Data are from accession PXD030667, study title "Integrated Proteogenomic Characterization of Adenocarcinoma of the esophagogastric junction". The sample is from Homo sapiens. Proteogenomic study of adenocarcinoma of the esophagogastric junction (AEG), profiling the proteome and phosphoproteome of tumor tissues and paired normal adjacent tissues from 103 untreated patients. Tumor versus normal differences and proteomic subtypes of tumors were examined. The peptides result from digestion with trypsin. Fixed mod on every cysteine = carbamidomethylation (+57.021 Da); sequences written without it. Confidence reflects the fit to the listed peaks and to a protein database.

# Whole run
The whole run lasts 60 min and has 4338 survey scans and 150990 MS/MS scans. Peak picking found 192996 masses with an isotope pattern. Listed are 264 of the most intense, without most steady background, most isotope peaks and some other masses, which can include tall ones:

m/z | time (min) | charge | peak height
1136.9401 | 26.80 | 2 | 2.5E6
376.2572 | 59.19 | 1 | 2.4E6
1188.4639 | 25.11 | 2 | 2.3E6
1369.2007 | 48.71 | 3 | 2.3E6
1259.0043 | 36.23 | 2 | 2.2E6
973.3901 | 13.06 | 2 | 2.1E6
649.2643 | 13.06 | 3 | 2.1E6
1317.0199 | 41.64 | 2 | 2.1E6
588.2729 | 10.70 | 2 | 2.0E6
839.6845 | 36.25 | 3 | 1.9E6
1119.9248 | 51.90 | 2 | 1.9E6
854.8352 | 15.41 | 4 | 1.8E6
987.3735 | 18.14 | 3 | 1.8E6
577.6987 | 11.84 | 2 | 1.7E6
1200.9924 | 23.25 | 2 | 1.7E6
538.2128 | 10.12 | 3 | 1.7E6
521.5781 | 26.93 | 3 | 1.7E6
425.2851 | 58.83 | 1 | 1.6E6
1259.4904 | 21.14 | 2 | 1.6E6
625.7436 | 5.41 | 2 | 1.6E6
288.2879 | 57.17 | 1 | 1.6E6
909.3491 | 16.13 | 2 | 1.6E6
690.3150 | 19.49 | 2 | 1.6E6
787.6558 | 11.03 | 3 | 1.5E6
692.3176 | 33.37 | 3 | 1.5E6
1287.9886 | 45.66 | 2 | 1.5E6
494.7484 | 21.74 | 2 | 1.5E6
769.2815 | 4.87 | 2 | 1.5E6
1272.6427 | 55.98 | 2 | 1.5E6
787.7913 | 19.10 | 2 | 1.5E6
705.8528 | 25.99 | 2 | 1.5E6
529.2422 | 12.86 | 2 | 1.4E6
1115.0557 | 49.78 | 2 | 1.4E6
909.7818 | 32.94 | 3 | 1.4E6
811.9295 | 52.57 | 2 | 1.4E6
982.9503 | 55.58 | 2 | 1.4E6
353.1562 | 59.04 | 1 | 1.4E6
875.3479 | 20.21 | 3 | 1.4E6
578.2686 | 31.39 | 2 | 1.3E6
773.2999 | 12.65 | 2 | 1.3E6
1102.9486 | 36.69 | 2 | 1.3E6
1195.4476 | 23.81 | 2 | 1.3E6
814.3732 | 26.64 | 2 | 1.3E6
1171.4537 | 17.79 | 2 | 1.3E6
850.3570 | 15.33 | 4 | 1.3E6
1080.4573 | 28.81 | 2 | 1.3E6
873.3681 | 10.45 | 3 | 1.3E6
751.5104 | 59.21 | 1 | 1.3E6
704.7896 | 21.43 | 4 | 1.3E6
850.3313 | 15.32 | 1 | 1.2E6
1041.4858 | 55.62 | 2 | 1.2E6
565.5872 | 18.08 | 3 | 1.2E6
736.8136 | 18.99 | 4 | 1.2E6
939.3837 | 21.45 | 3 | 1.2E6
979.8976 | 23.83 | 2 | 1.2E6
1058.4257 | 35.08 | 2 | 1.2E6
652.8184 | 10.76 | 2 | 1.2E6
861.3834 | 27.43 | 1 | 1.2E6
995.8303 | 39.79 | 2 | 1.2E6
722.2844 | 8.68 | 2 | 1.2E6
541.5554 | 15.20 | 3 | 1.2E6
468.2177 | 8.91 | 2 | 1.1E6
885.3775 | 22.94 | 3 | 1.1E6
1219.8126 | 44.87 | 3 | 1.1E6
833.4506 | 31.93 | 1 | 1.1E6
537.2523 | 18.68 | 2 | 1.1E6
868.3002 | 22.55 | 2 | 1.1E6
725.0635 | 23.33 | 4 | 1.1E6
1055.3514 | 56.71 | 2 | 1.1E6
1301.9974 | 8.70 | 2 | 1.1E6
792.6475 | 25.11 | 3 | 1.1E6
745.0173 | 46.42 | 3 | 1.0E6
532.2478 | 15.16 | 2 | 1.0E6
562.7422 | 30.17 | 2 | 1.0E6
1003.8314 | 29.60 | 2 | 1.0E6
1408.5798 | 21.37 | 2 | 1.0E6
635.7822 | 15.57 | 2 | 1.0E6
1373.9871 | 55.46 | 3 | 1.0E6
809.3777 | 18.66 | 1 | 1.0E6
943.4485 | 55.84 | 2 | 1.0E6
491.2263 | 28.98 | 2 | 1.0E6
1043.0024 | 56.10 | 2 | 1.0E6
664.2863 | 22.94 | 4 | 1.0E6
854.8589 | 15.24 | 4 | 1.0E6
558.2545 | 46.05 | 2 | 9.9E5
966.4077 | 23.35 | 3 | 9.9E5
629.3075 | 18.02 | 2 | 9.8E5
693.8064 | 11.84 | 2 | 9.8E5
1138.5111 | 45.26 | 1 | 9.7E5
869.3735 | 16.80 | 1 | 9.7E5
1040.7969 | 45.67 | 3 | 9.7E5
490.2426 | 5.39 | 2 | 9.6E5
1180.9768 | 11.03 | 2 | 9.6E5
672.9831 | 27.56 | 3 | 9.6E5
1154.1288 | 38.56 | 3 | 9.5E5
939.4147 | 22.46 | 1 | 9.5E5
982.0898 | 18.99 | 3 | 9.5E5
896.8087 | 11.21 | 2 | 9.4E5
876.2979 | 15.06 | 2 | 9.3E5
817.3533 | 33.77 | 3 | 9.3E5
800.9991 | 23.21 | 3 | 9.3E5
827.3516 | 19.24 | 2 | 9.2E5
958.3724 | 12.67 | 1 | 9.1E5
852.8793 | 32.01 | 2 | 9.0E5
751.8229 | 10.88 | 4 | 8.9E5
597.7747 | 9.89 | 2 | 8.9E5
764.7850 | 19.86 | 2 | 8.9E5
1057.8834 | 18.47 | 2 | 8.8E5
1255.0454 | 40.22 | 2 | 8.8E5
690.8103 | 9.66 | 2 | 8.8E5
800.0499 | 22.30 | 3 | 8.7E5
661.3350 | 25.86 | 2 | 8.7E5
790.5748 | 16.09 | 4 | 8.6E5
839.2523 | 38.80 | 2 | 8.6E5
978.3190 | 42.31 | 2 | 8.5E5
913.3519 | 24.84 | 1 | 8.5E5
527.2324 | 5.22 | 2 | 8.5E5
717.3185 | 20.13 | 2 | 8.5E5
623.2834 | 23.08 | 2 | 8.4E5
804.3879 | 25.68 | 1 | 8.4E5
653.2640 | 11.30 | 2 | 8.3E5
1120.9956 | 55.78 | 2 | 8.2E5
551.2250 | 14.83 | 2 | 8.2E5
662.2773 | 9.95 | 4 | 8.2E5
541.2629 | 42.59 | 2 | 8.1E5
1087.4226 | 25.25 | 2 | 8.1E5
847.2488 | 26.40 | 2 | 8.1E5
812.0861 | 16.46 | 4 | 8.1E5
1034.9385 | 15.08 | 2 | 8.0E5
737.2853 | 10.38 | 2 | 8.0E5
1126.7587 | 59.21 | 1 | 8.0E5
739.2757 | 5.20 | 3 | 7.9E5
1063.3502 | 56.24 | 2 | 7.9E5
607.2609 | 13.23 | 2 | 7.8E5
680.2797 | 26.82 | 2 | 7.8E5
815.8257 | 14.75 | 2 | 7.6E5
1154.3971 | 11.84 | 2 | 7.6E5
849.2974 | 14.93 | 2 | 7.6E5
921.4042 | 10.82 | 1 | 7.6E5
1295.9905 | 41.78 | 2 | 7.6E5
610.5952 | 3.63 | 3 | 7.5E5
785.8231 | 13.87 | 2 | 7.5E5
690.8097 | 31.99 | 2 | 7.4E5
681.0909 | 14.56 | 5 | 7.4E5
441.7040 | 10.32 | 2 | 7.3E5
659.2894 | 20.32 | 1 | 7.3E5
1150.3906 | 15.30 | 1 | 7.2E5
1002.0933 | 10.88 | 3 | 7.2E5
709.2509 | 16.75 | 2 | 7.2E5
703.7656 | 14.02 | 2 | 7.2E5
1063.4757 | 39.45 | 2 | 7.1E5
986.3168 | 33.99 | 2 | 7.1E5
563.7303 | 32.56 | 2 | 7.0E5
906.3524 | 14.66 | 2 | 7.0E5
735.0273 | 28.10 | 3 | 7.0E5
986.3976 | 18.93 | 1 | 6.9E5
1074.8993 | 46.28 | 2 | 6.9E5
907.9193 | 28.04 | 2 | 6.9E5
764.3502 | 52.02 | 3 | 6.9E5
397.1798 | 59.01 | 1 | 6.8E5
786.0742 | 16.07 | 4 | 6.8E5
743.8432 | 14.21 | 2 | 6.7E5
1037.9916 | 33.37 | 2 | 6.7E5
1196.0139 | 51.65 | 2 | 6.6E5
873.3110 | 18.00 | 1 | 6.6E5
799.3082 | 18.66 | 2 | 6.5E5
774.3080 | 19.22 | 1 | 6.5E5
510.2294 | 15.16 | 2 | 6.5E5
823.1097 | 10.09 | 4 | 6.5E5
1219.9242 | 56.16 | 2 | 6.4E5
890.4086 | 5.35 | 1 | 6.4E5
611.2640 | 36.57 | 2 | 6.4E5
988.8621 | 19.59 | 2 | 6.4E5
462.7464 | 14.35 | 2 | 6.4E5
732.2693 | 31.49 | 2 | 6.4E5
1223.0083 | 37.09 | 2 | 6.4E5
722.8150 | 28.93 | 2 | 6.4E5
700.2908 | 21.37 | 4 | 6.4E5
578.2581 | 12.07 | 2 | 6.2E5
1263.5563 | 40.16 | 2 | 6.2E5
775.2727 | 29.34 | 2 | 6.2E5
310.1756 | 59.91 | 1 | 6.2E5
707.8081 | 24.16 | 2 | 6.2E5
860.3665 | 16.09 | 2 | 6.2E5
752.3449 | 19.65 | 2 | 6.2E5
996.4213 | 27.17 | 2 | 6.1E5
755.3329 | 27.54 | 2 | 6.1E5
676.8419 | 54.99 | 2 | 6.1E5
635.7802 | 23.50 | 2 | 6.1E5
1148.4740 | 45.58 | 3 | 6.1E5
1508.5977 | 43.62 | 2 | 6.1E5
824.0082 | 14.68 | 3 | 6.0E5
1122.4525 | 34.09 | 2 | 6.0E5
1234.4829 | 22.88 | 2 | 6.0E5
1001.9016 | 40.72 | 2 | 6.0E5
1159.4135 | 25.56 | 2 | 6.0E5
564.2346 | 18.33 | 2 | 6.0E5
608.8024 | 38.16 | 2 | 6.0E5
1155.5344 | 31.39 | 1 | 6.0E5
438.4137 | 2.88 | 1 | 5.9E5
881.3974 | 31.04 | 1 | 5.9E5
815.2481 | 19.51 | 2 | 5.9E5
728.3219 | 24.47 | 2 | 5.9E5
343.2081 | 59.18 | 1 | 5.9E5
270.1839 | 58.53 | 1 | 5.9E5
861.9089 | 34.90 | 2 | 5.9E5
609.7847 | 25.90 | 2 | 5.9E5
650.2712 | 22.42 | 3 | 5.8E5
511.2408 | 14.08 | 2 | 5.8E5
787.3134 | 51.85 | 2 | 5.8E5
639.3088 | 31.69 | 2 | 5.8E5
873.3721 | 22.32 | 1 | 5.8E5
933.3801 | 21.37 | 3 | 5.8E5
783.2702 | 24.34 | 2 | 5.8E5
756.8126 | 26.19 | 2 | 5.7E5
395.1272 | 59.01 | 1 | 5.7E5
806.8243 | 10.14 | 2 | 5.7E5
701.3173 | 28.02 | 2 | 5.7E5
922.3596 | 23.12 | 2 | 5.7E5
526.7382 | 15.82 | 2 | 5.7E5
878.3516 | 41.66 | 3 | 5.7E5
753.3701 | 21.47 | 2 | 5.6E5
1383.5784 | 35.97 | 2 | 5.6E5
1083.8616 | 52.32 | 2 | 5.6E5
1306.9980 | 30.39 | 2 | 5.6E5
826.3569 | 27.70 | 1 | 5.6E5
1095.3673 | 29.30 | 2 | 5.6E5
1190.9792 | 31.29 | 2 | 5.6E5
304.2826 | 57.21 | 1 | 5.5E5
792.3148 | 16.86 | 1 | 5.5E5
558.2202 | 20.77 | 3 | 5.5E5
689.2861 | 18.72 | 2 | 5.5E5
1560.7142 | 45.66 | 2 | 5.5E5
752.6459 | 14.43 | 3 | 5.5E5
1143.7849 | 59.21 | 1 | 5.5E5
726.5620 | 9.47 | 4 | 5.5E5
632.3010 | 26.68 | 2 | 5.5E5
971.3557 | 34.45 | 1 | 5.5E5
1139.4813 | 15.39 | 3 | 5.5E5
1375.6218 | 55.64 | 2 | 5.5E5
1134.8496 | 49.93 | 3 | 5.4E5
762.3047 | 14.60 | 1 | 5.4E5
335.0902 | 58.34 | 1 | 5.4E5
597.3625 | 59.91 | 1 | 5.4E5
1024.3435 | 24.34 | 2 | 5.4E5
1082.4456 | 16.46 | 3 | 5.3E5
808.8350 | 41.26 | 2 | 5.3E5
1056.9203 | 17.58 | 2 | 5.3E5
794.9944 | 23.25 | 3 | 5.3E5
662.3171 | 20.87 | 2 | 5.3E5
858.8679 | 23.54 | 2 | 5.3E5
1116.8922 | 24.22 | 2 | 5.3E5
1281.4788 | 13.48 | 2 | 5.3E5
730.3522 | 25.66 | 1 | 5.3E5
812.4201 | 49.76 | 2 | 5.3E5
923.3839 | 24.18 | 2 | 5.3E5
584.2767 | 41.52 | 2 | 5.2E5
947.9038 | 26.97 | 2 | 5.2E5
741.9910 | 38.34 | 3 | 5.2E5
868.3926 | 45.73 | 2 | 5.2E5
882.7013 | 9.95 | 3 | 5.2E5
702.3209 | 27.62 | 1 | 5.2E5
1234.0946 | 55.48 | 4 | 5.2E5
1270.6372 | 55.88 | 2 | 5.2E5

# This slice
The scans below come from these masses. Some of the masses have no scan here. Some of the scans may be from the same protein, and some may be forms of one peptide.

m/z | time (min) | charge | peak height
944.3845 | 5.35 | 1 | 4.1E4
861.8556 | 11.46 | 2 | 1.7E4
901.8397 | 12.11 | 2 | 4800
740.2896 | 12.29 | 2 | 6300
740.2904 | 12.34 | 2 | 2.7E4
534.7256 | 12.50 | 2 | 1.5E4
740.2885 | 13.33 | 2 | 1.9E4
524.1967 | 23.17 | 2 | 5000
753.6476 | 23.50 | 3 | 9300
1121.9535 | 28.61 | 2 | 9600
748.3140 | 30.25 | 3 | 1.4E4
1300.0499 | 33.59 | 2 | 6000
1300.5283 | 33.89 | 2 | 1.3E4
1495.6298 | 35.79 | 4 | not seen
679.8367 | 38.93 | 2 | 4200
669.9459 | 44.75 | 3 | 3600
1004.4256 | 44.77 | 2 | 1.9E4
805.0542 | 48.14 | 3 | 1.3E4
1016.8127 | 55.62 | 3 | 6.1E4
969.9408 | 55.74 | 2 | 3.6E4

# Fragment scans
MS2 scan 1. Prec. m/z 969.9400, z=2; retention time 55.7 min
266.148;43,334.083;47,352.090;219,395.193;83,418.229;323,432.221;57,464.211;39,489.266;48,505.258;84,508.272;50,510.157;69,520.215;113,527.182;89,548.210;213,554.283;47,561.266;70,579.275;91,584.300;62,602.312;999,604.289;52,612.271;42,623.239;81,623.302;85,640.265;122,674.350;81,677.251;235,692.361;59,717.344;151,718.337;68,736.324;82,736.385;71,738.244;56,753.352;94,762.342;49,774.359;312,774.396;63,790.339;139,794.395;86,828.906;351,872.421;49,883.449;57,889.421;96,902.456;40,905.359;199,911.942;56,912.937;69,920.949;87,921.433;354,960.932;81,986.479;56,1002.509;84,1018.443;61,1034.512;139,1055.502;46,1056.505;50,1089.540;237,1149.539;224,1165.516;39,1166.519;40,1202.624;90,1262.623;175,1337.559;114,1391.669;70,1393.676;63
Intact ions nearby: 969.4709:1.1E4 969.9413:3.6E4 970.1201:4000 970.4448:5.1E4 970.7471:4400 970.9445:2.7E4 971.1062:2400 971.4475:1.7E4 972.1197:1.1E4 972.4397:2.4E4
Best candidate: PSS(+79.97)PVELDLFGDPSPSSK
How sure: probable, 95%
Runners-up: nothing close
Source protein: Epsin-3 (EPN3, Q9H201)
Matched peaks: 334.083 b3-H2O | 352.090 b3 | 418.229 y4 | 489.266 int LDLF | 505.258 y5 | 520.215 a5 | 548.210 b5 | 554.283 int PVELD | 579.275 b6-H3PO4 | 584.300 y6-H2O | 602.312 y6 | 623.302 y12-NH3²⁺ | 677.251 b6 | 692.361 b7-H3PO4 | 717.344 y7 | 762.342 a7 | 774.359 y8 | 790.339 b7 | 794.395 y15²⁺ | 828.906 y16-H3PO4²⁺ | 872.421 y17-H3PO4²⁺ | 905.359 b8 | 920.949 precursor-H3PO4²⁺ | 921.433 y9 | 960.932 precursor-H2O²⁺ | 1018.443 b9 | 1034.512 y10 | 1149.539 y11 | 1165.516 b10 | 1166.519 b10+i | 1262.623 y12 | 1337.559 b12 | 1391.669 y13

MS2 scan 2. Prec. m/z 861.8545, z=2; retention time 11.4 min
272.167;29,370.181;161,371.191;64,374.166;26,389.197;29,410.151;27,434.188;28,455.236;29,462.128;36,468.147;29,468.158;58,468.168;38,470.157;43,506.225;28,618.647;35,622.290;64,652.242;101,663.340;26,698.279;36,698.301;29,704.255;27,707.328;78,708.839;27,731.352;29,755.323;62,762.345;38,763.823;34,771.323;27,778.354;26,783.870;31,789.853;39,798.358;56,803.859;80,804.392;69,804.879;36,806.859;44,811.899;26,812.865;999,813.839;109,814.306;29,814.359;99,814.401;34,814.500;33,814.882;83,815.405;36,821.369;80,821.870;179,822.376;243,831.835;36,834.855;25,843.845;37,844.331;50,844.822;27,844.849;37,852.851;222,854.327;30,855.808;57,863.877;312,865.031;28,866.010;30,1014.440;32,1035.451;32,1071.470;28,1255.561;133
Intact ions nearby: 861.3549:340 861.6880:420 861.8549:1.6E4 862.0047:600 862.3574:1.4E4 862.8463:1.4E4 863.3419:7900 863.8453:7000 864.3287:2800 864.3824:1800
Best candidate: SRGS(+79.97)PSSYNSSSSSPR
How sure: favoured, 70%
Runners-up: S(+79.97)RGSPSSYNSSSSSPR - outside chance, 20%
These differ only in where the modification sits.
Source protein: Epsin-3 (EPN3, Q9H201)
Matched peaks for the leading candidate: 272.167 y2 | 370.181 b4-H3PO4 | 468.158 b4 | 652.242 b6 | 707.328 y7 | 812.865 precursor-H3PO4²⁺ | 821.369 y8 | 852.851 precursor-H2O²⁺ | 1071.470 y10 | 1255.561 y12

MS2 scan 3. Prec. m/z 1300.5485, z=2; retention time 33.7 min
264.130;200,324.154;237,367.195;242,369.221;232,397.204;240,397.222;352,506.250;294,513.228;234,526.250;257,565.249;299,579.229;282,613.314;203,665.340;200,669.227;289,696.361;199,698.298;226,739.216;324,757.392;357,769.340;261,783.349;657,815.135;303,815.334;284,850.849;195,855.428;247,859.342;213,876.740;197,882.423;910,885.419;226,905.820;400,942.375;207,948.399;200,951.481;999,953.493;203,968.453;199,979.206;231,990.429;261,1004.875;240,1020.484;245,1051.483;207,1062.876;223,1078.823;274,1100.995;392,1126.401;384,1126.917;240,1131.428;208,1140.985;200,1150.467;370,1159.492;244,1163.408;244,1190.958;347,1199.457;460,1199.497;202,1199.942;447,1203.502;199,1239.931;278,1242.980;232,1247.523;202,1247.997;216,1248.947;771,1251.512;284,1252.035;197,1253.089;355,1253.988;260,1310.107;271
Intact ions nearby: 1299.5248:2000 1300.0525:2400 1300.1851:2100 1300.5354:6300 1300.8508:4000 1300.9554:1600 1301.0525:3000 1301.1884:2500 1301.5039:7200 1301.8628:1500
Best candidate: unidentified

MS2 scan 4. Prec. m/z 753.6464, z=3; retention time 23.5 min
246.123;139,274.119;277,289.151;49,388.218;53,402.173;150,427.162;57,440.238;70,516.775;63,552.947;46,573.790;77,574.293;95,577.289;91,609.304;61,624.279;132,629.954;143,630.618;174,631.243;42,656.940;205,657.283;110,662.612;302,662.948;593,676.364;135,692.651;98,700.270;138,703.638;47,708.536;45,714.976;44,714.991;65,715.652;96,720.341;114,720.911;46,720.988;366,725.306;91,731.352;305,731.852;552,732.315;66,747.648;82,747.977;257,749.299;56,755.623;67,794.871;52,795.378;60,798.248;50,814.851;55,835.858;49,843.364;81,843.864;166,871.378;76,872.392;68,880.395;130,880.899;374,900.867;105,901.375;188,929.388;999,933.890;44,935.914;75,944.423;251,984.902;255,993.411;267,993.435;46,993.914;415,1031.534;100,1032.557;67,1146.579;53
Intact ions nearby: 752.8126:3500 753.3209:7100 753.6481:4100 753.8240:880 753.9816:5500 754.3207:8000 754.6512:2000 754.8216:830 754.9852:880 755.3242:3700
Best candidate: SWQGDGS(+79.97)PM(+15.99)AN(+0.98)GAGAVVHHQR
How sure: probable, 90%
Runners-up: nothing close
Source protein: Epsin-3 (EPN3, Q9H201)
Matched peaks: 246.123 a2 | 274.119 b2 | 289.151 y4²⁺ | 388.218 y6²⁺ | 402.173 b3 | 440.238 y3 | 573.790 y11²⁺ | 574.293 y11²⁺+i | 577.289 y4 | 609.304 y12²⁺ | 631.243 b6 | 662.612 y19³⁺ | 662.948 y19³⁺+i | 676.364 y5 | 700.270 b7-H3PO4 | 720.988 precursor-H3PO4³⁺ | 731.352 y14²⁺ | 732.315 precursor-CH4SO³⁺ | 747.648 precursor-H2O³⁺ | 747.977 precursor-NH3³⁺ | 798.248 b7 | 814.851 y15²⁺ | 843.364 y16²⁺ | 880.395 y18-H3PO4²⁺ | 900.867 y17²⁺ | 901.375 y17²⁺+i | 929.388 y18²⁺ | 944.423 y19-H3PO4²⁺ | 984.902 y19-NH3²⁺ | 993.411 y19²⁺ | 993.914 b20-H3PO4²⁺ | 1031.534 y10 | 1146.579 y11

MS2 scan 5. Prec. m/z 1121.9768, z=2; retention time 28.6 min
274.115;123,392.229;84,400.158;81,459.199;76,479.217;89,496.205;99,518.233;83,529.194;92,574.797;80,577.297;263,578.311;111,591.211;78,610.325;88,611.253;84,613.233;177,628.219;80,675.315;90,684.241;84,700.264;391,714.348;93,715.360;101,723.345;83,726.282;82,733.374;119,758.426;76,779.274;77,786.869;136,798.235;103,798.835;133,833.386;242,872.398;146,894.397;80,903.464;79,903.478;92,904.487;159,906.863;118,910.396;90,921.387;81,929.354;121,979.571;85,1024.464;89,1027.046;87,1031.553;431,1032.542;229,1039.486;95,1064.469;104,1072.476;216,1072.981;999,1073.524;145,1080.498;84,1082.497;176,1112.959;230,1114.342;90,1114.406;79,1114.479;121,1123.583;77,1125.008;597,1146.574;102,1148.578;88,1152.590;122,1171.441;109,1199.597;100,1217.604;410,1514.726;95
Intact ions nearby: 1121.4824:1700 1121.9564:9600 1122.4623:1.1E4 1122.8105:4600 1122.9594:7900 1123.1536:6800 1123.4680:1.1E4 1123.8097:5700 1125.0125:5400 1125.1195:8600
Relative to scan 4, the neutral mass is about 15.98 Da lighter. Recurring here: that scan's b2, b7, y4, y10 and y11. Shifted by that mass, divided by the ion's charge: that scan's y18²⁺ to 921.387.
Best candidate: SWQGDGS(+79.97)PMAN(+0.98)GAGAVVHHQR
How sure: favoured, 75%
Runners-up: another sequence or form - outside chance, 25%
Source protein: Epsin-3 (EPN3, Q9H201), if the peptide is right
Matched peaks: 274.115 b2 | 459.199 b4 | 577.297 y4 | 613.233 b6-H2O | 700.264 b7-H3PO4 | 723.345 y14²⁺ | 798.235 b7 | 872.398 y18-H3PO4²⁺ | 903.478 y8 | 921.387 y18²⁺ | 1031.553 y10 | 1072.981 precursor-H3PO4²⁺ | 1112.959 precursor-H2O²⁺ | 1114.406 b11-H3PO4 | 1146.574 y11 | 1171.441 b12-H3PO4 | 1217.604 y12 | 1514.726 y15-H3PO4

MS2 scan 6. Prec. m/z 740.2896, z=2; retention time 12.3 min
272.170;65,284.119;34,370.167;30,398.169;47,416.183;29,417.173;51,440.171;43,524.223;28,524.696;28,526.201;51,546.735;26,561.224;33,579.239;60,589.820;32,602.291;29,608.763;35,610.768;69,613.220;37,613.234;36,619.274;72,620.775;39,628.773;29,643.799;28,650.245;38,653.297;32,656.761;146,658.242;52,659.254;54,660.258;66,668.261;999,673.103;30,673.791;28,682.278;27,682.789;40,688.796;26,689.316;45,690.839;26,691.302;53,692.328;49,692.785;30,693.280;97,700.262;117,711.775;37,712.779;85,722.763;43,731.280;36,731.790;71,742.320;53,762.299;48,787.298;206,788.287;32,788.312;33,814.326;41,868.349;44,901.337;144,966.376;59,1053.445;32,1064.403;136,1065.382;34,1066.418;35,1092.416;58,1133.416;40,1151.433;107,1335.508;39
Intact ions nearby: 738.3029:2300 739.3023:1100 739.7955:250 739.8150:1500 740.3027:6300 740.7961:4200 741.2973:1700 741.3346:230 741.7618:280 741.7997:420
Best candidate: GSPSSYNSSSSS(+79.97)PR
How sure: favoured, 80%
Runners-up: GSPSSYNSSSS(+79.97)SPR - outside chance, 15%
These differ only in where the modification sits.
Source protein: Epsin-3 (EPN3, Q9H201)
Matched peaks for the leading candidate: 272.170 y2 | 398.169 b5-H2O | 416.183 b5 | 526.201 y4 | 561.224 b6-H2O | 579.239 b6 | 602.291 y6-H3PO4 | 613.234 y5 | 619.274 y12-H3PO4²⁺ | 659.254 y12-H2O²⁺ | 668.261 y12²⁺ | 689.316 y7-H3PO4 | 691.302 precursor-H3PO4²⁺ | 693.280 b7 | 700.262 y6 | 711.775 y13²⁺ | 731.280 precursor-H2O²⁺ | 762.299 b8-H2O | 787.298 y7 | 901.337 y8 | 1053.445 y10-H3PO4 | 1064.403 y9 | 1133.416 y10-H2O | 1151.433 y10 | 1335.508 y12

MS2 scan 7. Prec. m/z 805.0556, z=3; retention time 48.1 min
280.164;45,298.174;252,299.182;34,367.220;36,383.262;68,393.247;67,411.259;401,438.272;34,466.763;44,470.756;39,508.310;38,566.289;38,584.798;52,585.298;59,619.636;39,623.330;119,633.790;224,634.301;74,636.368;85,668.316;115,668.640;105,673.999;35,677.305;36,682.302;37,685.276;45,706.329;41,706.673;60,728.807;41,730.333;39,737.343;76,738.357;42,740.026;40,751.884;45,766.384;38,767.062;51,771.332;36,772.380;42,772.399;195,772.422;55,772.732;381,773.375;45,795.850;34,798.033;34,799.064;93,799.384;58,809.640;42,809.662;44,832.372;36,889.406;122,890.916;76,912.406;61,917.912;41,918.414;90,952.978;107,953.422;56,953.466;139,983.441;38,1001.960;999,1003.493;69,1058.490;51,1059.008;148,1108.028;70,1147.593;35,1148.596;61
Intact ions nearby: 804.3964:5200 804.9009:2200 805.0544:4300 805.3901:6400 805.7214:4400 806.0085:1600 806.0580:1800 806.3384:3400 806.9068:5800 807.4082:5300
Best candidate: TPVLPAGPPTTDPWALNS(+79.97)PHHK
How sure: probable, 90%
Runners-up: nothing close
Source protein: Epsin-3 (EPN3, Q9H201)
Matched peaks: 280.164 b3-H2O | 298.174 b3 | 383.262 a4 | 393.247 b4-H2O | 411.259 b4 | 508.310 b5 | 584.798 y10-H3PO4²⁺ | 585.298 y10-H3PO4²⁺+i | 633.790 y10²⁺ | 636.368 b7 | 682.302 y11-H2O²⁺ | 685.276 y5 | 772.399 precursor-H3PO4³⁺ | 772.732 precursor-H3PO4³⁺+i | 799.064 precursor-H2O³⁺ | 799.384 precursor-NH3³⁺ | 832.372 y14-NH3²⁺ | 889.406 y15²⁺ | 912.406 y7 | 917.912 y16²⁺ | 918.414 y16²⁺+i | 952.978 y18-H3PO4²⁺ | 953.422 y17²⁺ | 983.441 y8 | 1001.960 y18²⁺ | 1058.490 y19²⁺ | 1108.028 y20²⁺ | 1147.593 b12

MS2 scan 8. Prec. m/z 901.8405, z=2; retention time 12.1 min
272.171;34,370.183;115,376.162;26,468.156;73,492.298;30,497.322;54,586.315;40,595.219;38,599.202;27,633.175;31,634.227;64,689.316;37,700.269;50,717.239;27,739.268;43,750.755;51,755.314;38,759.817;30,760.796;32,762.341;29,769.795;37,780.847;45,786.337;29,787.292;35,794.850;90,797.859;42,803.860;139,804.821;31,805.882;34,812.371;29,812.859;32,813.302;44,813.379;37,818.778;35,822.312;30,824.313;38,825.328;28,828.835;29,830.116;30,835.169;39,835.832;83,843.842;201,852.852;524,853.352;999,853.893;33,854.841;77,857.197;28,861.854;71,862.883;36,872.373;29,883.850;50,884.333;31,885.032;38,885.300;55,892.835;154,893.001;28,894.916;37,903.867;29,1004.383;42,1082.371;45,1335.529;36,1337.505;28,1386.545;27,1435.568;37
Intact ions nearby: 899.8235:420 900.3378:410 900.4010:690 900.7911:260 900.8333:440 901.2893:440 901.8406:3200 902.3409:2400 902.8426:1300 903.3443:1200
Best candidate: SRGS(+79.97)PSSYNSSSSS(+79.97)PR
How sure: uncertain, 50%
Runners-up: SRGS(+79.97)PSSYNSSS(+79.97)SSPR - outside chance, 10%; SRGS(+79.97)PSSYNSSSS(+79.97)SPR - outside chance, 10%; S(+79.97)RGSPSSYNSSSSS(+79.97)PR - outside chance, 10%; another sequence or form - outside chance, 20%
These differ only in where the modification sits.
Source protein: Epsin-3 (EPN3, Q9H201), if the peptide is right
Matched peaks for the leading candidate: 272.171 y2 | 370.183 b4-H3PO4 | 468.156 b4 | 595.219 y5-H2O | 634.227 b6-H2O | 689.316 y7-H3PO4 | 700.269 y6 | 739.268 b7 | 787.292 y7 | 852.852 precursor-H3PO4²⁺ | 853.352 precursor-H3PO4²⁺+i | 884.333 b8-H2O | 885.300 b8-NH3 | 892.835 precursor-H2O²⁺ | 1335.529 y12

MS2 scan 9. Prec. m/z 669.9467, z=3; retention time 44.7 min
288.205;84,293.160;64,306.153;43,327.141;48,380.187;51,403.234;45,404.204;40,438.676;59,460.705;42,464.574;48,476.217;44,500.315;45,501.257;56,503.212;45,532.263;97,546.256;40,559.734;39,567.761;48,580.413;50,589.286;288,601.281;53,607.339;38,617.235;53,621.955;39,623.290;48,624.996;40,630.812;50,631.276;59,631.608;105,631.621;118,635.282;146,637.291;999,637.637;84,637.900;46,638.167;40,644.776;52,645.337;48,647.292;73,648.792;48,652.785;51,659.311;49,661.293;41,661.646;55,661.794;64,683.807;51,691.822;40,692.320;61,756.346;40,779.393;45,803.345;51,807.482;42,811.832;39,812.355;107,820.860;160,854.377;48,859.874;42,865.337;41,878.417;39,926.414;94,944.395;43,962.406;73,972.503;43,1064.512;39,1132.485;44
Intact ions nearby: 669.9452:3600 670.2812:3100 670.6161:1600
Best candidate: S(+79.97)SLEELHGDANWGEDLR
How sure: uncertain, 55%
Runners-up: SS(+79.97)LEELHGDANWGEDLR - uncertain, 45%
These differ only in where the modification sits.
Source protein: SUN domain-containing protein 2 (SUN2, Q9UH99)
Matched peaks for the leading candidate: 288.205 y2 | 403.234 y3 | 438.676 b7²⁺ | 532.263 y4 | 589.286 y5 | 617.235 b11²⁺ | 635.282 y11²⁺ | 637.291 precursor-H3PO4³⁺ | 661.293 b12-H3PO4²⁺ | 661.794 b12-H3PO4²⁺+i | 691.822 y12²⁺ | 692.320 y12²⁺+i | 756.346 y13²⁺ | 811.832 b15-H3PO4²⁺ | 812.355 y14-NH3²⁺ | 820.860 y14²⁺ | 1132.485 y10

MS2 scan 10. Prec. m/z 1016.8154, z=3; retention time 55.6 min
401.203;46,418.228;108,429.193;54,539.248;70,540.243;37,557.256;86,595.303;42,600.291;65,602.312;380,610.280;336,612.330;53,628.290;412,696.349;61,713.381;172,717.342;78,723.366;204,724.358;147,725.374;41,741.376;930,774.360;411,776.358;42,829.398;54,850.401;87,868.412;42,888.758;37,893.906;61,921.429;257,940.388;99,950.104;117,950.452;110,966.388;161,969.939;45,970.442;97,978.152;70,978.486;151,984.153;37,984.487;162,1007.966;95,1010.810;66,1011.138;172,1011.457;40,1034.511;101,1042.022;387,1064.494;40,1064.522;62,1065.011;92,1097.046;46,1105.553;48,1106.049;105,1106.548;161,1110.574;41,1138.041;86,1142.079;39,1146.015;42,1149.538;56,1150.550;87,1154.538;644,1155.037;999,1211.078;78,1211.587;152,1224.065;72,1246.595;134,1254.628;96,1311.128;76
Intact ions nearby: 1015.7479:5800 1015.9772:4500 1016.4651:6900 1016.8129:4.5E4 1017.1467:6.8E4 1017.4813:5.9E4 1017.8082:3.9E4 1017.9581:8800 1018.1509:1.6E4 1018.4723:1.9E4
Compared with scan 1, this peptide measures about 1109.56 Da heavier. The peaks in common include scan 1's y4, y6, y7, y8, y9, y10 and y11.
Best candidate: EGLEQALPSGKPSS(+79.97)PVELDLFGDPSPSSK
How sure: favoured, 70%
Runners-up: EGLEQALPSGKPS(+79.97)SPVELDLFGDPSPSSK - outside chance, 25%
These differ only in where the modification sits.
Source protein: Epsin-3 (EPN3, Q9H201)
Matched peaks for the leading candidate: 401.203 y4-NH3 | 418.228 y4 | 429.193 b4 | 539.248 b5-H2O | 557.256 b5 | 595.303 b12-H2O²⁺ | 602.312 y6 | 610.280 b6-H2O | 628.290 b6 | 713.381 a7 | 717.342 y7 | 723.366 b7-H2O | 724.358 b7-NH3 | 741.376 b7 | 774.360 y8 | 829.398 b16²⁺ | 893.906 b17²⁺ | 921.429 y9 | 950.452 b18²⁺ | 969.939 y18²⁺ | 970.442 y18²⁺+i | 984.153 precursor-H3PO4³⁺ | 1007.966 b19²⁺ | 1010.810 precursor-H2O³⁺ | 1011.138 precursor-NH3³⁺ | 1034.511 y10 | 1064.522 b20²⁺ | 1105.553 y22-H3PO4²⁺ | 1106.049 y22-H3PO4²⁺+i | 1106.548 y22-H3PO4²⁺+2i | 1110.574 b11 | 1138.041 b21²⁺ | 1146.015 y22-NH3²⁺ | 1149.538 y11 | 1154.538 y22²⁺ | 1155.037 y22²⁺+i | 1211.078 y23²⁺ | 1211.587 y23²⁺+i | 1224.065 b23²⁺ | 1246.595 y24²⁺

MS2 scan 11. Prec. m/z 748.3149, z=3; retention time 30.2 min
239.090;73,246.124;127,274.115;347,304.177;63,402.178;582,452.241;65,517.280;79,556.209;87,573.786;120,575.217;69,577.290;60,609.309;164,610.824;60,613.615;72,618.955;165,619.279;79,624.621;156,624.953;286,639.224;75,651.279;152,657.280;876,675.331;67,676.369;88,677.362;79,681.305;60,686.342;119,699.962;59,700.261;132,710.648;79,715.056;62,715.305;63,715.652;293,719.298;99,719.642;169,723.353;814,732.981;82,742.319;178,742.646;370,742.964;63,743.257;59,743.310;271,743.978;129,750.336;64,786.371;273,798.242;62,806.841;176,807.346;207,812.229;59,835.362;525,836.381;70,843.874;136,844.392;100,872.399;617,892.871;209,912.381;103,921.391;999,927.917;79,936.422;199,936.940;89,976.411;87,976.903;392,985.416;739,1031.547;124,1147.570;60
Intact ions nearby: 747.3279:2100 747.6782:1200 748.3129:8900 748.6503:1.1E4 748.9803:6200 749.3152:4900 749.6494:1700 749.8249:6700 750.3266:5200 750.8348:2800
Against scan 4, this peptide measures about 15.99 Da lighter. The peaks in common include that scan's b2, b3, b7, y4, y5, y10, y11²⁺ and y12²⁺. Shifted by that mass, divided by the ion's charge: scan 4's y14²⁺ to 723.353, y15²⁺ to 806.841, y16²⁺ to 835.362, y17²⁺ to 892.871, y18²⁺ to 921.391.
Best candidate: SWQGDGS(+79.97)PMAN(+0.98)GAGAVVHHQR
How sure: uncertain, 60%
Runners-up: another sequence or form - uncertain, 40%
Source protein: Epsin-3 (EPN3, Q9H201), if the peptide is right
Matched peaks: 246.124 a2 | 274.115 b2 | 402.178 b3 | 452.241 y8²⁺ | 556.209 b5-H2O | 573.786 y11²⁺ | 577.290 y4 | 609.309 y12²⁺ | 657.280 y19³⁺ | 676.369 y5 | 700.261 b7-H3PO4 | 715.652 precursor-H3PO4³⁺ | 723.353 y14²⁺ | 742.319 precursor-H2O³⁺ | 742.646 precursor-NH3³⁺ | 786.371 y16-H3PO4²⁺ | 798.242 b7 | 806.841 y15²⁺ | 807.346 y15²⁺+i | 835.362 y16²⁺ | 843.874 y17-H3PO4²⁺ | 872.399 y18-H3PO4²⁺ | 892.871 y17²⁺ | 912.381 y18-H2O²⁺ | 921.391 y18²⁺ | 936.422 y19-H3PO4²⁺ | 976.411 y19-H2O²⁺ | 976.903 y19-NH3²⁺ | 985.416 y19²⁺ | 1031.547 y10

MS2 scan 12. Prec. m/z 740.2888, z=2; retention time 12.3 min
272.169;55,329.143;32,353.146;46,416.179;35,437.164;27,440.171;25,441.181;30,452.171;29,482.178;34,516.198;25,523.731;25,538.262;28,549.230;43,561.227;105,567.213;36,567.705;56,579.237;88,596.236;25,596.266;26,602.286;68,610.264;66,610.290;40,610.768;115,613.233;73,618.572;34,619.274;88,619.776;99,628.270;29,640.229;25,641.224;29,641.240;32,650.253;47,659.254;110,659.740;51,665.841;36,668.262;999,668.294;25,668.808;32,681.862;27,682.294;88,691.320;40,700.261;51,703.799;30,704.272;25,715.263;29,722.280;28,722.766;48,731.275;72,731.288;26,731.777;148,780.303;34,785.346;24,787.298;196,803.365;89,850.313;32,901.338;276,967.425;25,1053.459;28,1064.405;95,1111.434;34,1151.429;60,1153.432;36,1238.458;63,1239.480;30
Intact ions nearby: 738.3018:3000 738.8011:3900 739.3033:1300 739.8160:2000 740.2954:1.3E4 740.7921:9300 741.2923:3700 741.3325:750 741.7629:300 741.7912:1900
Best candidate: GSPSSYNSSSSS(+79.97)PR
How sure: favoured, 75%
Runners-up: GSPSSYNSSSS(+79.97)SPR - outside chance, 10%; GSPSSYNSSS(+79.97)SSPR - outside chance, 10%
These differ only in where the modification sits.
Source protein: Epsin-3 (EPN3, Q9H201)
Matched peaks for the leading candidate: 272.169 y2 | 329.143 b4 | 416.179 b5 | 549.230 int PSSYN | 561.227 b6-H2O | 567.213 y10-H2O²⁺ | 567.705 y10-NH3²⁺ | 579.237 b6 | 602.286 y6-H3PO4 | 613.233 y5 | 619.274 y12-H3PO4²⁺ | 619.776 y12-H3PO4²⁺+i | 659.254 y12-H2O²⁺ | 659.740 y12-NH3²⁺ | 668.262 y12²⁺ | 700.261 y6 | 731.288 precursor-H2O²⁺ | 731.777 precursor-NH3²⁺ | 780.303 b8 | 787.298 y7 | 803.365 y8-H3PO4 | 850.313 b9-NH3 | 901.338 y8 | 1053.459 y10-H3PO4 | 1064.405 y9 | 1151.429 y10 | 1238.458 y11

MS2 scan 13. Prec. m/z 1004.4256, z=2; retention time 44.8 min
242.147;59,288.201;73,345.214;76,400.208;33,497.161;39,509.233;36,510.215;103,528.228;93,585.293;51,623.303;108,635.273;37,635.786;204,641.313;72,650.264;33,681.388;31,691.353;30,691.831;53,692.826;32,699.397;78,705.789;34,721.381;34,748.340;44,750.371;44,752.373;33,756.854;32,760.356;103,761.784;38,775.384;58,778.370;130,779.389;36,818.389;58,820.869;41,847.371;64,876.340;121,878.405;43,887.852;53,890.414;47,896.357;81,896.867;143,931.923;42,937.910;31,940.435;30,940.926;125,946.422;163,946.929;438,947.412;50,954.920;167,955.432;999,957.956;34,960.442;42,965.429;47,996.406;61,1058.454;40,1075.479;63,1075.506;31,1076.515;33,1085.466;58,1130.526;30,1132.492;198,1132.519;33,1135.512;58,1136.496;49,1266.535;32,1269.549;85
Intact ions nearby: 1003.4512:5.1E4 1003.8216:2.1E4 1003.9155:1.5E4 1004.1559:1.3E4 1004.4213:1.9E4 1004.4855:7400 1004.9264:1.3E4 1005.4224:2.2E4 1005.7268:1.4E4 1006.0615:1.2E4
Best candidate: S(+79.97)SLEELHGDANWGEDLR
How sure: probable, 90%
Runners-up: SS(+79.97)LEELHGDANWGEDLR - outside chance, 5%
These differ only in where the modification sits.
Source protein: SUN domain-containing protein 2 (SUN2, Q9UH99)
Matched peaks for the leading candidate: 288.201 y2 | 497.161 b4 | 509.233 int EELH | 528.228 b5-H3PO4 | 635.273 y11²⁺ | 641.313 b6-H3PO4 | 691.831 y12²⁺ | 775.384 y6 | 778.370 b7-H3PO4 | 820.869 y14²⁺ | 876.340 b7 | 955.432 precursor-H3PO4²⁺ | 960.442 y8 | 1058.454 y9-NH3 | 1075.479 y9 | 1132.492 y10 | 1135.512 b11-H3PO4 | 1269.549 y11

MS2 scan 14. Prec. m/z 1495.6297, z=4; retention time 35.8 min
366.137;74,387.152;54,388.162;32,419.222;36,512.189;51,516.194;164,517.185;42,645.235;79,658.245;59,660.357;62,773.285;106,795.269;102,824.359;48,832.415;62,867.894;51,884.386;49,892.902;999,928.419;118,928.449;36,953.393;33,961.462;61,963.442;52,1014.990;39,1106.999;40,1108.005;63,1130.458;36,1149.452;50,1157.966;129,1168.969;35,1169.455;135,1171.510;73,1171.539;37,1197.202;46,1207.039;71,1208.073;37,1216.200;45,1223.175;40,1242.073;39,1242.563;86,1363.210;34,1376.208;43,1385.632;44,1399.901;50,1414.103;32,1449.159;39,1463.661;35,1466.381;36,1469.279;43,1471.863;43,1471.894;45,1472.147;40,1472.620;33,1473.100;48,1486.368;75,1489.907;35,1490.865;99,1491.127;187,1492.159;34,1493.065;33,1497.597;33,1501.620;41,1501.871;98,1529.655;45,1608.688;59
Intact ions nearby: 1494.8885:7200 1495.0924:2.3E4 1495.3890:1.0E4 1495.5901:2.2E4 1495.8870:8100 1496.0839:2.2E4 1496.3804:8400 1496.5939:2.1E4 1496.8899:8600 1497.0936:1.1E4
Best candidate: no peptide assigned

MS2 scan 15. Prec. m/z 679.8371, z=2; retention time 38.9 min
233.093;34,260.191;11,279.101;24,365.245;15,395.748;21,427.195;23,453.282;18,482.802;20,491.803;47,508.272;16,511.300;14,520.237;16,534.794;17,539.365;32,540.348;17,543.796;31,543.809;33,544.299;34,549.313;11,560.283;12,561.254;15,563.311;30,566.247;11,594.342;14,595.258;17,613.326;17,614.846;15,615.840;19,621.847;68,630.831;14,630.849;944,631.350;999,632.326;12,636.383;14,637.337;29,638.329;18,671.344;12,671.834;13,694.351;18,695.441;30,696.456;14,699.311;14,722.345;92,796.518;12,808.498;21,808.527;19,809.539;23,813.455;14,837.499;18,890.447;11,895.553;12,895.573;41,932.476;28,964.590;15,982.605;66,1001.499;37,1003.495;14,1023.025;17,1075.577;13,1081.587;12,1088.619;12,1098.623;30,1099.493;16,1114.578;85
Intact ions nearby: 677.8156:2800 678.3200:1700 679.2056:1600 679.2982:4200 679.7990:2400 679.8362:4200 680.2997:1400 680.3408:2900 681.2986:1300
Best candidate: YDSSLRPLS(+79.97)IK
How sure: secure, 99%
Runners-up: nothing close
Source protein: Carbonic anhydrase 13 (CA13, Q8N1Q1)
Matched peaks: 279.101 b2 | 427.195 y3 | 491.803 y9-H3PO4²⁺ | 539.365 y5-H3PO4 | 549.313 y10-H3PO4²⁺ | 566.247 b5 | 630.849 precursor-H3PO4²⁺ | 631.350 precursor-H3PO4²⁺+i | 637.337 y5 | 694.351 a6 | 722.345 b6 | 808.527 y7-H3PO4 | 895.573 y8-H3PO4 | 932.476 b8 | 982.605 y9-H3PO4 | 1001.499 b9-H3PO4 | 1099.493 b9 | 1114.578 b10-H3PO4

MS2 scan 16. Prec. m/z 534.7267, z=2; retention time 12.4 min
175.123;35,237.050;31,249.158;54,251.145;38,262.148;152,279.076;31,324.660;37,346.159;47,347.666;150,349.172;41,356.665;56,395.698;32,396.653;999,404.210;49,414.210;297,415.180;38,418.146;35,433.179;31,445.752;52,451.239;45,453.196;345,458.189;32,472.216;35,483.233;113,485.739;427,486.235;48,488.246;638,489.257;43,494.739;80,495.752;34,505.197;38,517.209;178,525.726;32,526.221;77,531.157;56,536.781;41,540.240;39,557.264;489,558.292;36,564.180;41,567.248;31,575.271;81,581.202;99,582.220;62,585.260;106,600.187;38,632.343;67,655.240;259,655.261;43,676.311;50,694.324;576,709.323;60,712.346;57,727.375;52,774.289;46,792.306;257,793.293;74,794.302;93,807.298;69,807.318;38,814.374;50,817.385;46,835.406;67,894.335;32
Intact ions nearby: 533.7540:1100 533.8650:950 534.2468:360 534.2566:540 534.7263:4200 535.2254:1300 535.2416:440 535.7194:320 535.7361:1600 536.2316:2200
Best candidate: YLHS(+79.97)PESR
How sure: secure, 99%
Runners-up: nothing close
Source protein: Histone acetyltransferase KAT6B (KAT6B, Q8WYB5)
Matched peaks: 249.158 a2 | 262.148 y2 | 347.666 y6-H3PO4²⁺ | 396.653 y6²⁺ | 404.210 y7-H3PO4²⁺ | 414.210 b3 | 418.146 int LHS(+79.97) | 453.196 y7²⁺ | 483.233 b4-H3PO4 | 485.739 precursor-H3PO4²⁺ | 488.246 y4 | 525.726 precursor-H2O²⁺ | 526.221 precursor-NH3²⁺ | 531.157 int HS(+79.97)PE | 557.264 y5-H3PO4 | 581.202 b4 | 655.240 y5 | 694.324 y6-H3PO4 | 709.323 b6-H3PO4 | 774.289 y6-H2O | 792.306 y6 | 807.298 b6 | 894.335 b7

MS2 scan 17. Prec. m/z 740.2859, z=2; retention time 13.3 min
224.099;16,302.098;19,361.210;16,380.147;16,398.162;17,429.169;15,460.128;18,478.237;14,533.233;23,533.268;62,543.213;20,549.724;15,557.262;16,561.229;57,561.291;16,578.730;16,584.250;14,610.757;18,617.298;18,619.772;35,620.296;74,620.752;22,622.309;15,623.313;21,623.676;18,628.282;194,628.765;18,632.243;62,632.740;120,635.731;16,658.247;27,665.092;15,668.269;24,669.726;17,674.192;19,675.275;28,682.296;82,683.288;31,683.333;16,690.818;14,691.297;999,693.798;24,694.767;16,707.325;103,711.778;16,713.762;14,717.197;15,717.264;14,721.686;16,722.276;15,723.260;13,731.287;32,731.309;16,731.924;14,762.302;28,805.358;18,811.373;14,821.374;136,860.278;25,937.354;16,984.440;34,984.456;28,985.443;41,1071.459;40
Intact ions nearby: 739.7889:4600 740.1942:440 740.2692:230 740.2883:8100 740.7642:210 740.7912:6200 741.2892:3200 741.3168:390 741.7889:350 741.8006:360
Best candidate: GS(+79.97)PSSYNSSSSSPR
How sure: probable, 90%
Runners-up: GSPS(+79.97)SYNSSSSSPR - outside chance, 5%
These differ only in where the modification sits.
Source protein: Epsin-3 (EPN3, Q9H201)
Matched peaks for the leading candidate: 224.099 b3-H3PO4 | 398.162 b5-H3PO4 | 533.268 y5 | 561.229 b6-H3PO4 | 619.772 y12-NH3²⁺ | 620.296 y6 | 628.282 y12²⁺ | 675.275 b7-H3PO4 | 691.297 precursor-H3PO4²⁺ | 707.325 y7 | 711.778 y13²⁺ | 731.287 precursor-H2O²⁺ | 762.302 b8-H3PO4 | 821.374 y8 | 860.278 b8 | 984.440 y9 | 985.443 y9+i | 1071.459 y10

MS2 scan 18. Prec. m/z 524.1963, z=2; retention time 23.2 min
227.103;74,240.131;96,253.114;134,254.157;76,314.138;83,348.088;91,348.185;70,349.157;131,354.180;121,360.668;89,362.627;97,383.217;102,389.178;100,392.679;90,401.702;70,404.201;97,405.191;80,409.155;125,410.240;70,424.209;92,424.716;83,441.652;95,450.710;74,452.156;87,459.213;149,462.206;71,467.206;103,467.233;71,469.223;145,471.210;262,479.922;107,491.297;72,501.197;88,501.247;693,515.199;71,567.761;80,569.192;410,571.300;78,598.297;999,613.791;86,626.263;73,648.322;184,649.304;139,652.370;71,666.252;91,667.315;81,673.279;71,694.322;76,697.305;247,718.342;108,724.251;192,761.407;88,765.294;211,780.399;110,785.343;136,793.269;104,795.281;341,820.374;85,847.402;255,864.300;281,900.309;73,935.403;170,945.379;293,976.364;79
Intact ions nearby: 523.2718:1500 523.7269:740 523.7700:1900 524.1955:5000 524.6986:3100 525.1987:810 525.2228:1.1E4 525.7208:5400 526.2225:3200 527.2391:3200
Best candidate: ACRT(+79.97)PESF
How sure: secure, 99%
Runners-up: nothing close
Source protein: Epsin-3 (EPN3, Q9H201)
Matched peaks: 253.114 y2 | 314.138 int PES | 349.157 b6-H3PO4²⁺ | 392.679 b7-H3PO4²⁺ | 471.210 b4-H3PO4 | 515.199 precursor-H2O²⁺ | 569.192 b4 | 666.252 b5 | 697.305 b6-H3PO4 | 718.342 y6-H3PO4 | 795.281 b6 | 864.300 b7-H2O | 976.364 y7

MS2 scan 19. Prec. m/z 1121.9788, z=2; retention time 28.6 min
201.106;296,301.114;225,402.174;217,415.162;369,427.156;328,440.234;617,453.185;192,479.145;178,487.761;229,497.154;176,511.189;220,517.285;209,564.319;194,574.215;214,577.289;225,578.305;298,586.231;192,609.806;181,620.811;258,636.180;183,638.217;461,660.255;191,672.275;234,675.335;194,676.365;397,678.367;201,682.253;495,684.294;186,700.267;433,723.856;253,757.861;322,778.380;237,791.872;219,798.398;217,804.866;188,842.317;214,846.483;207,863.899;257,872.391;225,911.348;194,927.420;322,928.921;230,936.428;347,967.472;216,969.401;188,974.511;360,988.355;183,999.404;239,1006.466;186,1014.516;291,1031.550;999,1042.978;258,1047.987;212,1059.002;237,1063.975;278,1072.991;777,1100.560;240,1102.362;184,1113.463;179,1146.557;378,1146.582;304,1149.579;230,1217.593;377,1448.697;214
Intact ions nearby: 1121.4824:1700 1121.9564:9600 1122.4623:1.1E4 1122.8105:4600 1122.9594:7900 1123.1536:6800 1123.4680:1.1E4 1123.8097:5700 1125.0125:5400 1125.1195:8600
Against scan 4, this peptide measures about 15.97 Da lighter. Shared peaks include scan 4's b3, y3, y4, y5, y10 and y11.
Best candidate: SWQGDGS(+79.97)PMAN(+0.98)GAGAVVHHQR
How sure: probable, 90%
Runners-up: nothing close
Source protein: Epsin-3 (EPN3, Q9H201)
Matched peaks: 301.114 int QGD | 402.174 b3 | 415.162 int PMAN(+0.98) | 440.234 y3 | 574.215 b5 | 577.289 y4 | 676.365 y5 | 700.267 b7-H3PO4 | 757.861 y15-H3PO4²⁺ | 846.483 y7 | 872.391 y18-H3PO4²⁺ | 936.428 y19-H3PO4²⁺ | 974.511 y9 | 999.404 b10-H3PO4 | 1014.516 y10-NH3 | 1031.550 y10 | 1072.991 precursor-H3PO4²⁺ | 1113.463 precursor-NH3²⁺ | 1146.582 y11 | 1217.593 y12

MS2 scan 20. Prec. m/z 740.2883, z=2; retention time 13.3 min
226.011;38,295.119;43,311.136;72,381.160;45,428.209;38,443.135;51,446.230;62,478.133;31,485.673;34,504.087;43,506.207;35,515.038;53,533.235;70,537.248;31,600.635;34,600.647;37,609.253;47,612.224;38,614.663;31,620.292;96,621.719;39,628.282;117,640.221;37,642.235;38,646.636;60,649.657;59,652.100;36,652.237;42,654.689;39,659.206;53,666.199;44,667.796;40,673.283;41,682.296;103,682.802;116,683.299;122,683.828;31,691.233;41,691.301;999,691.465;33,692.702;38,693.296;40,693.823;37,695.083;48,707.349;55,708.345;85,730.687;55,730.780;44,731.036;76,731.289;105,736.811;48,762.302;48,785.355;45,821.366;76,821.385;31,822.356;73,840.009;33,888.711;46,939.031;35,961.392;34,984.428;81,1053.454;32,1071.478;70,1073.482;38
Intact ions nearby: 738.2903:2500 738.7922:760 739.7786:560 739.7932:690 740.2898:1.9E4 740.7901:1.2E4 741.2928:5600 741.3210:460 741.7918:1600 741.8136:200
The same precursor as scan 17 and at about the same time. Shared peaks include that scan's y6, y8, y9, y10 and y12²⁺.
Best candidate: GS(+79.97)PSSYNSSSSSPR
How sure: favoured, 80%
Runners-up: GSPS(+79.97)SYNSSSSSPR - outside chance, 5%; another sequence or form - outside chance, 15%
These differ only in where the modification sits.
Source protein: Epsin-3 (EPN3, Q9H201)
Matched peaks for the leading candidate: 311.136 b4-H3PO4 | 446.230 y4 | 478.133 b5-H2O | 620.292 y6 | 628.282 y12²⁺ | 659.206 b6 | 691.301 precursor-H3PO4²⁺ | 731.289 precursor-H2O²⁺ | 762.302 b8-H3PO4 | 821.366 y8 | 984.428 y9 | 1053.454 y10-H2O | 1071.478 y10

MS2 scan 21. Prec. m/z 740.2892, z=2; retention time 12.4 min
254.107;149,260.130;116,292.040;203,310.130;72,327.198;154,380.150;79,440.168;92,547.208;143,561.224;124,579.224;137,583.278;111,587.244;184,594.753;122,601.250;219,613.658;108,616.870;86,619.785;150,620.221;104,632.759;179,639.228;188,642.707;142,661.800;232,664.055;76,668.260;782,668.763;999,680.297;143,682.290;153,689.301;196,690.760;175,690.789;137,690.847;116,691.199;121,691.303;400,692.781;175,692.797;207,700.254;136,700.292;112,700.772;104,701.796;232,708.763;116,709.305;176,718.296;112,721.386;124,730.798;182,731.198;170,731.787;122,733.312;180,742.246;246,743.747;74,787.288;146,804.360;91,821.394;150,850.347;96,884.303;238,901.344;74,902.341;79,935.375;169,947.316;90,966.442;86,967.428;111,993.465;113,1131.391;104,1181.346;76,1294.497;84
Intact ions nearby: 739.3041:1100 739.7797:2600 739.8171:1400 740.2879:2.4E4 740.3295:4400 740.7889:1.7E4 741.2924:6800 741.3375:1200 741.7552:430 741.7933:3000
Best candidate: GSPSSYNSSSSS(+79.97)PR
How sure: uncertain, 55%
Runners-up: GSPSSYNSSSS(+79.97)SPR - outside chance, 15%; GSPSSYNSSS(+79.97)SSPR - outside chance, 10%; GSPSSYNSS(+79.97)SSSPR - outside chance, 5%
These differ only in where the modification sits.
Source protein: Epsin-3 (EPN3, Q9H201)
Matched peaks for the leading candidate: 561.224 b6-H2O | 668.260 y12²⁺ | 668.763 y12²⁺+i | 691.303 precursor-H3PO4²⁺ | 700.254 y6 | 731.787 precursor-NH3²⁺ | 787.288 y7 | 884.303 y8-NH3 | 901.344 y8 | 902.341 y8+i | 966.442 y9-H3PO4

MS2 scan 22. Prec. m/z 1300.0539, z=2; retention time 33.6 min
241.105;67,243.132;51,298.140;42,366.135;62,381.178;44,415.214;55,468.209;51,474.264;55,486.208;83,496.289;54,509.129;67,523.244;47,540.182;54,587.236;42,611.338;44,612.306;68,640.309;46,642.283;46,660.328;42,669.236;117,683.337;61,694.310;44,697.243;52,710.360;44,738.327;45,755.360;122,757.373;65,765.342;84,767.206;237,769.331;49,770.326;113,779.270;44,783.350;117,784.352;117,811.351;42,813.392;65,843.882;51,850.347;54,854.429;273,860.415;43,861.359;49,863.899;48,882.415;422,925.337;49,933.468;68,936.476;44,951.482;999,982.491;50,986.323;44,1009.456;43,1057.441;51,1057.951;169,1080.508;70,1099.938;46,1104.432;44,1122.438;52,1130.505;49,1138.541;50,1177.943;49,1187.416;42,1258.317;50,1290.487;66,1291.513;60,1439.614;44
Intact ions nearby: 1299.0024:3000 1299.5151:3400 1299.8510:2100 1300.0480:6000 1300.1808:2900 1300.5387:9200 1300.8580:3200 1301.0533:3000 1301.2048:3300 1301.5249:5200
Best candidate: ELAGDPEAVPES(+79.97)DEEPPPGEQAQK
How sure: probable, 90%
Runners-up: nothing close
Source protein: Histone acetyltransferase KAT6B (KAT6B, Q8WYB5)
Matched peaks: 243.132 b2 | 298.140 int PEA | 468.209 b5-H2O | 474.264 y4 | 660.328 y6 | 757.373 y7 | 765.342 b8-H2O | 767.206 int PES(+79.97)DEE | 783.350 b8 | 784.352 b8+i | 850.347 y15-H2O²⁺ | 854.429 y8 | 882.415 b9 | 933.468 y9-H2O | 951.482 y9 | 1057.441 y19²⁺

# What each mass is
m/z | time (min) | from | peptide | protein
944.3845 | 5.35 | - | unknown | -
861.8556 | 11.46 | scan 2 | SRGS(+79.97)PSSYNSSSSSPR (site uncertain) | EPN3
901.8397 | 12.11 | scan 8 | SRGS(+79.97)PSSYNSSSSS(+79.97)PR (only a guess) | EPN3, if the peptide is right
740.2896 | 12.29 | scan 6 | GSPSSYNSSSSS(+79.97)PR (site uncertain) | EPN3
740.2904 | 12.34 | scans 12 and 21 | GSPSSYNSSSSS(+79.97)PR (site uncertain) | EPN3
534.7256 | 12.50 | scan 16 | YLHS(+79.97)PESR | KAT6B
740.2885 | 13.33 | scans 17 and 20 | GS(+79.97)PSSYNSSSSSPR (site uncertain) | EPN3
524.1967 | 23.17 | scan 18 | ACRT(+79.97)PESF | EPN3
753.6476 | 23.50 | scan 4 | SWQGDGS(+79.97)PM(+15.99)AN(+0.98)GAGAVVHHQR | EPN3
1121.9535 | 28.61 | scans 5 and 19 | SWQGDGS(+79.97)PMAN(+0.98)GAGAVVHHQR | EPN3
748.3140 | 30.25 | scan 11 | SWQGDGS(+79.97)PMAN(+0.98)GAGAVVHHQR (uncertain) | EPN3, if the peptide is right
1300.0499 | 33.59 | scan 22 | ELAGDPEAVPES(+79.97)DEEPPPGEQAQK | KAT6B
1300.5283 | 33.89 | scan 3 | unknown | -
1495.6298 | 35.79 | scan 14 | unknown | -
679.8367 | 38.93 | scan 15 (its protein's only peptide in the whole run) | YDSSLRPLS(+79.97)IK | CA13 (rests on one peptide)
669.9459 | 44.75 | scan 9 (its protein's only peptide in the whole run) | S(+79.97)SLEELHGDANWGEDLR (site uncertain) | SUN2 (rests on one peptide)
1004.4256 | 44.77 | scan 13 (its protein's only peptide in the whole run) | S(+79.97)SLEELHGDANWGEDLR (site uncertain) | SUN2 (rests on one peptide)
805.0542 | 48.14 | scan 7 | TPVLPAGPPTTDPWALNS(+79.97)PHHK | EPN3
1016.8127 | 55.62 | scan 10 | EGLEQALPSGKPSS(+79.97)PVELDLFGDPSPSSK (site uncertain) | EPN3
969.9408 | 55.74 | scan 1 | PSS(+79.97)PVELDLFGDPSPSSK | EPN3

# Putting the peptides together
- Scans 1, 2, 4, 6, 7, 10, 12, 17, 18, 19, 20 and 21: 7 peptides of Epsin-3 (EPN3, Q9H201). These scans cover residues 179-194, 258-278, 376-397, 436-464 and 492-499 of its 632 residues. Scans 5, 8 and 11 may belong here too.
- Scans 16 and 22: 2 peptides of Histone acetyltransferase KAT6B (KAT6B, Q8WYB5). These scans cover residues 1045-1052 and 1491-1514 of its 2073 residues.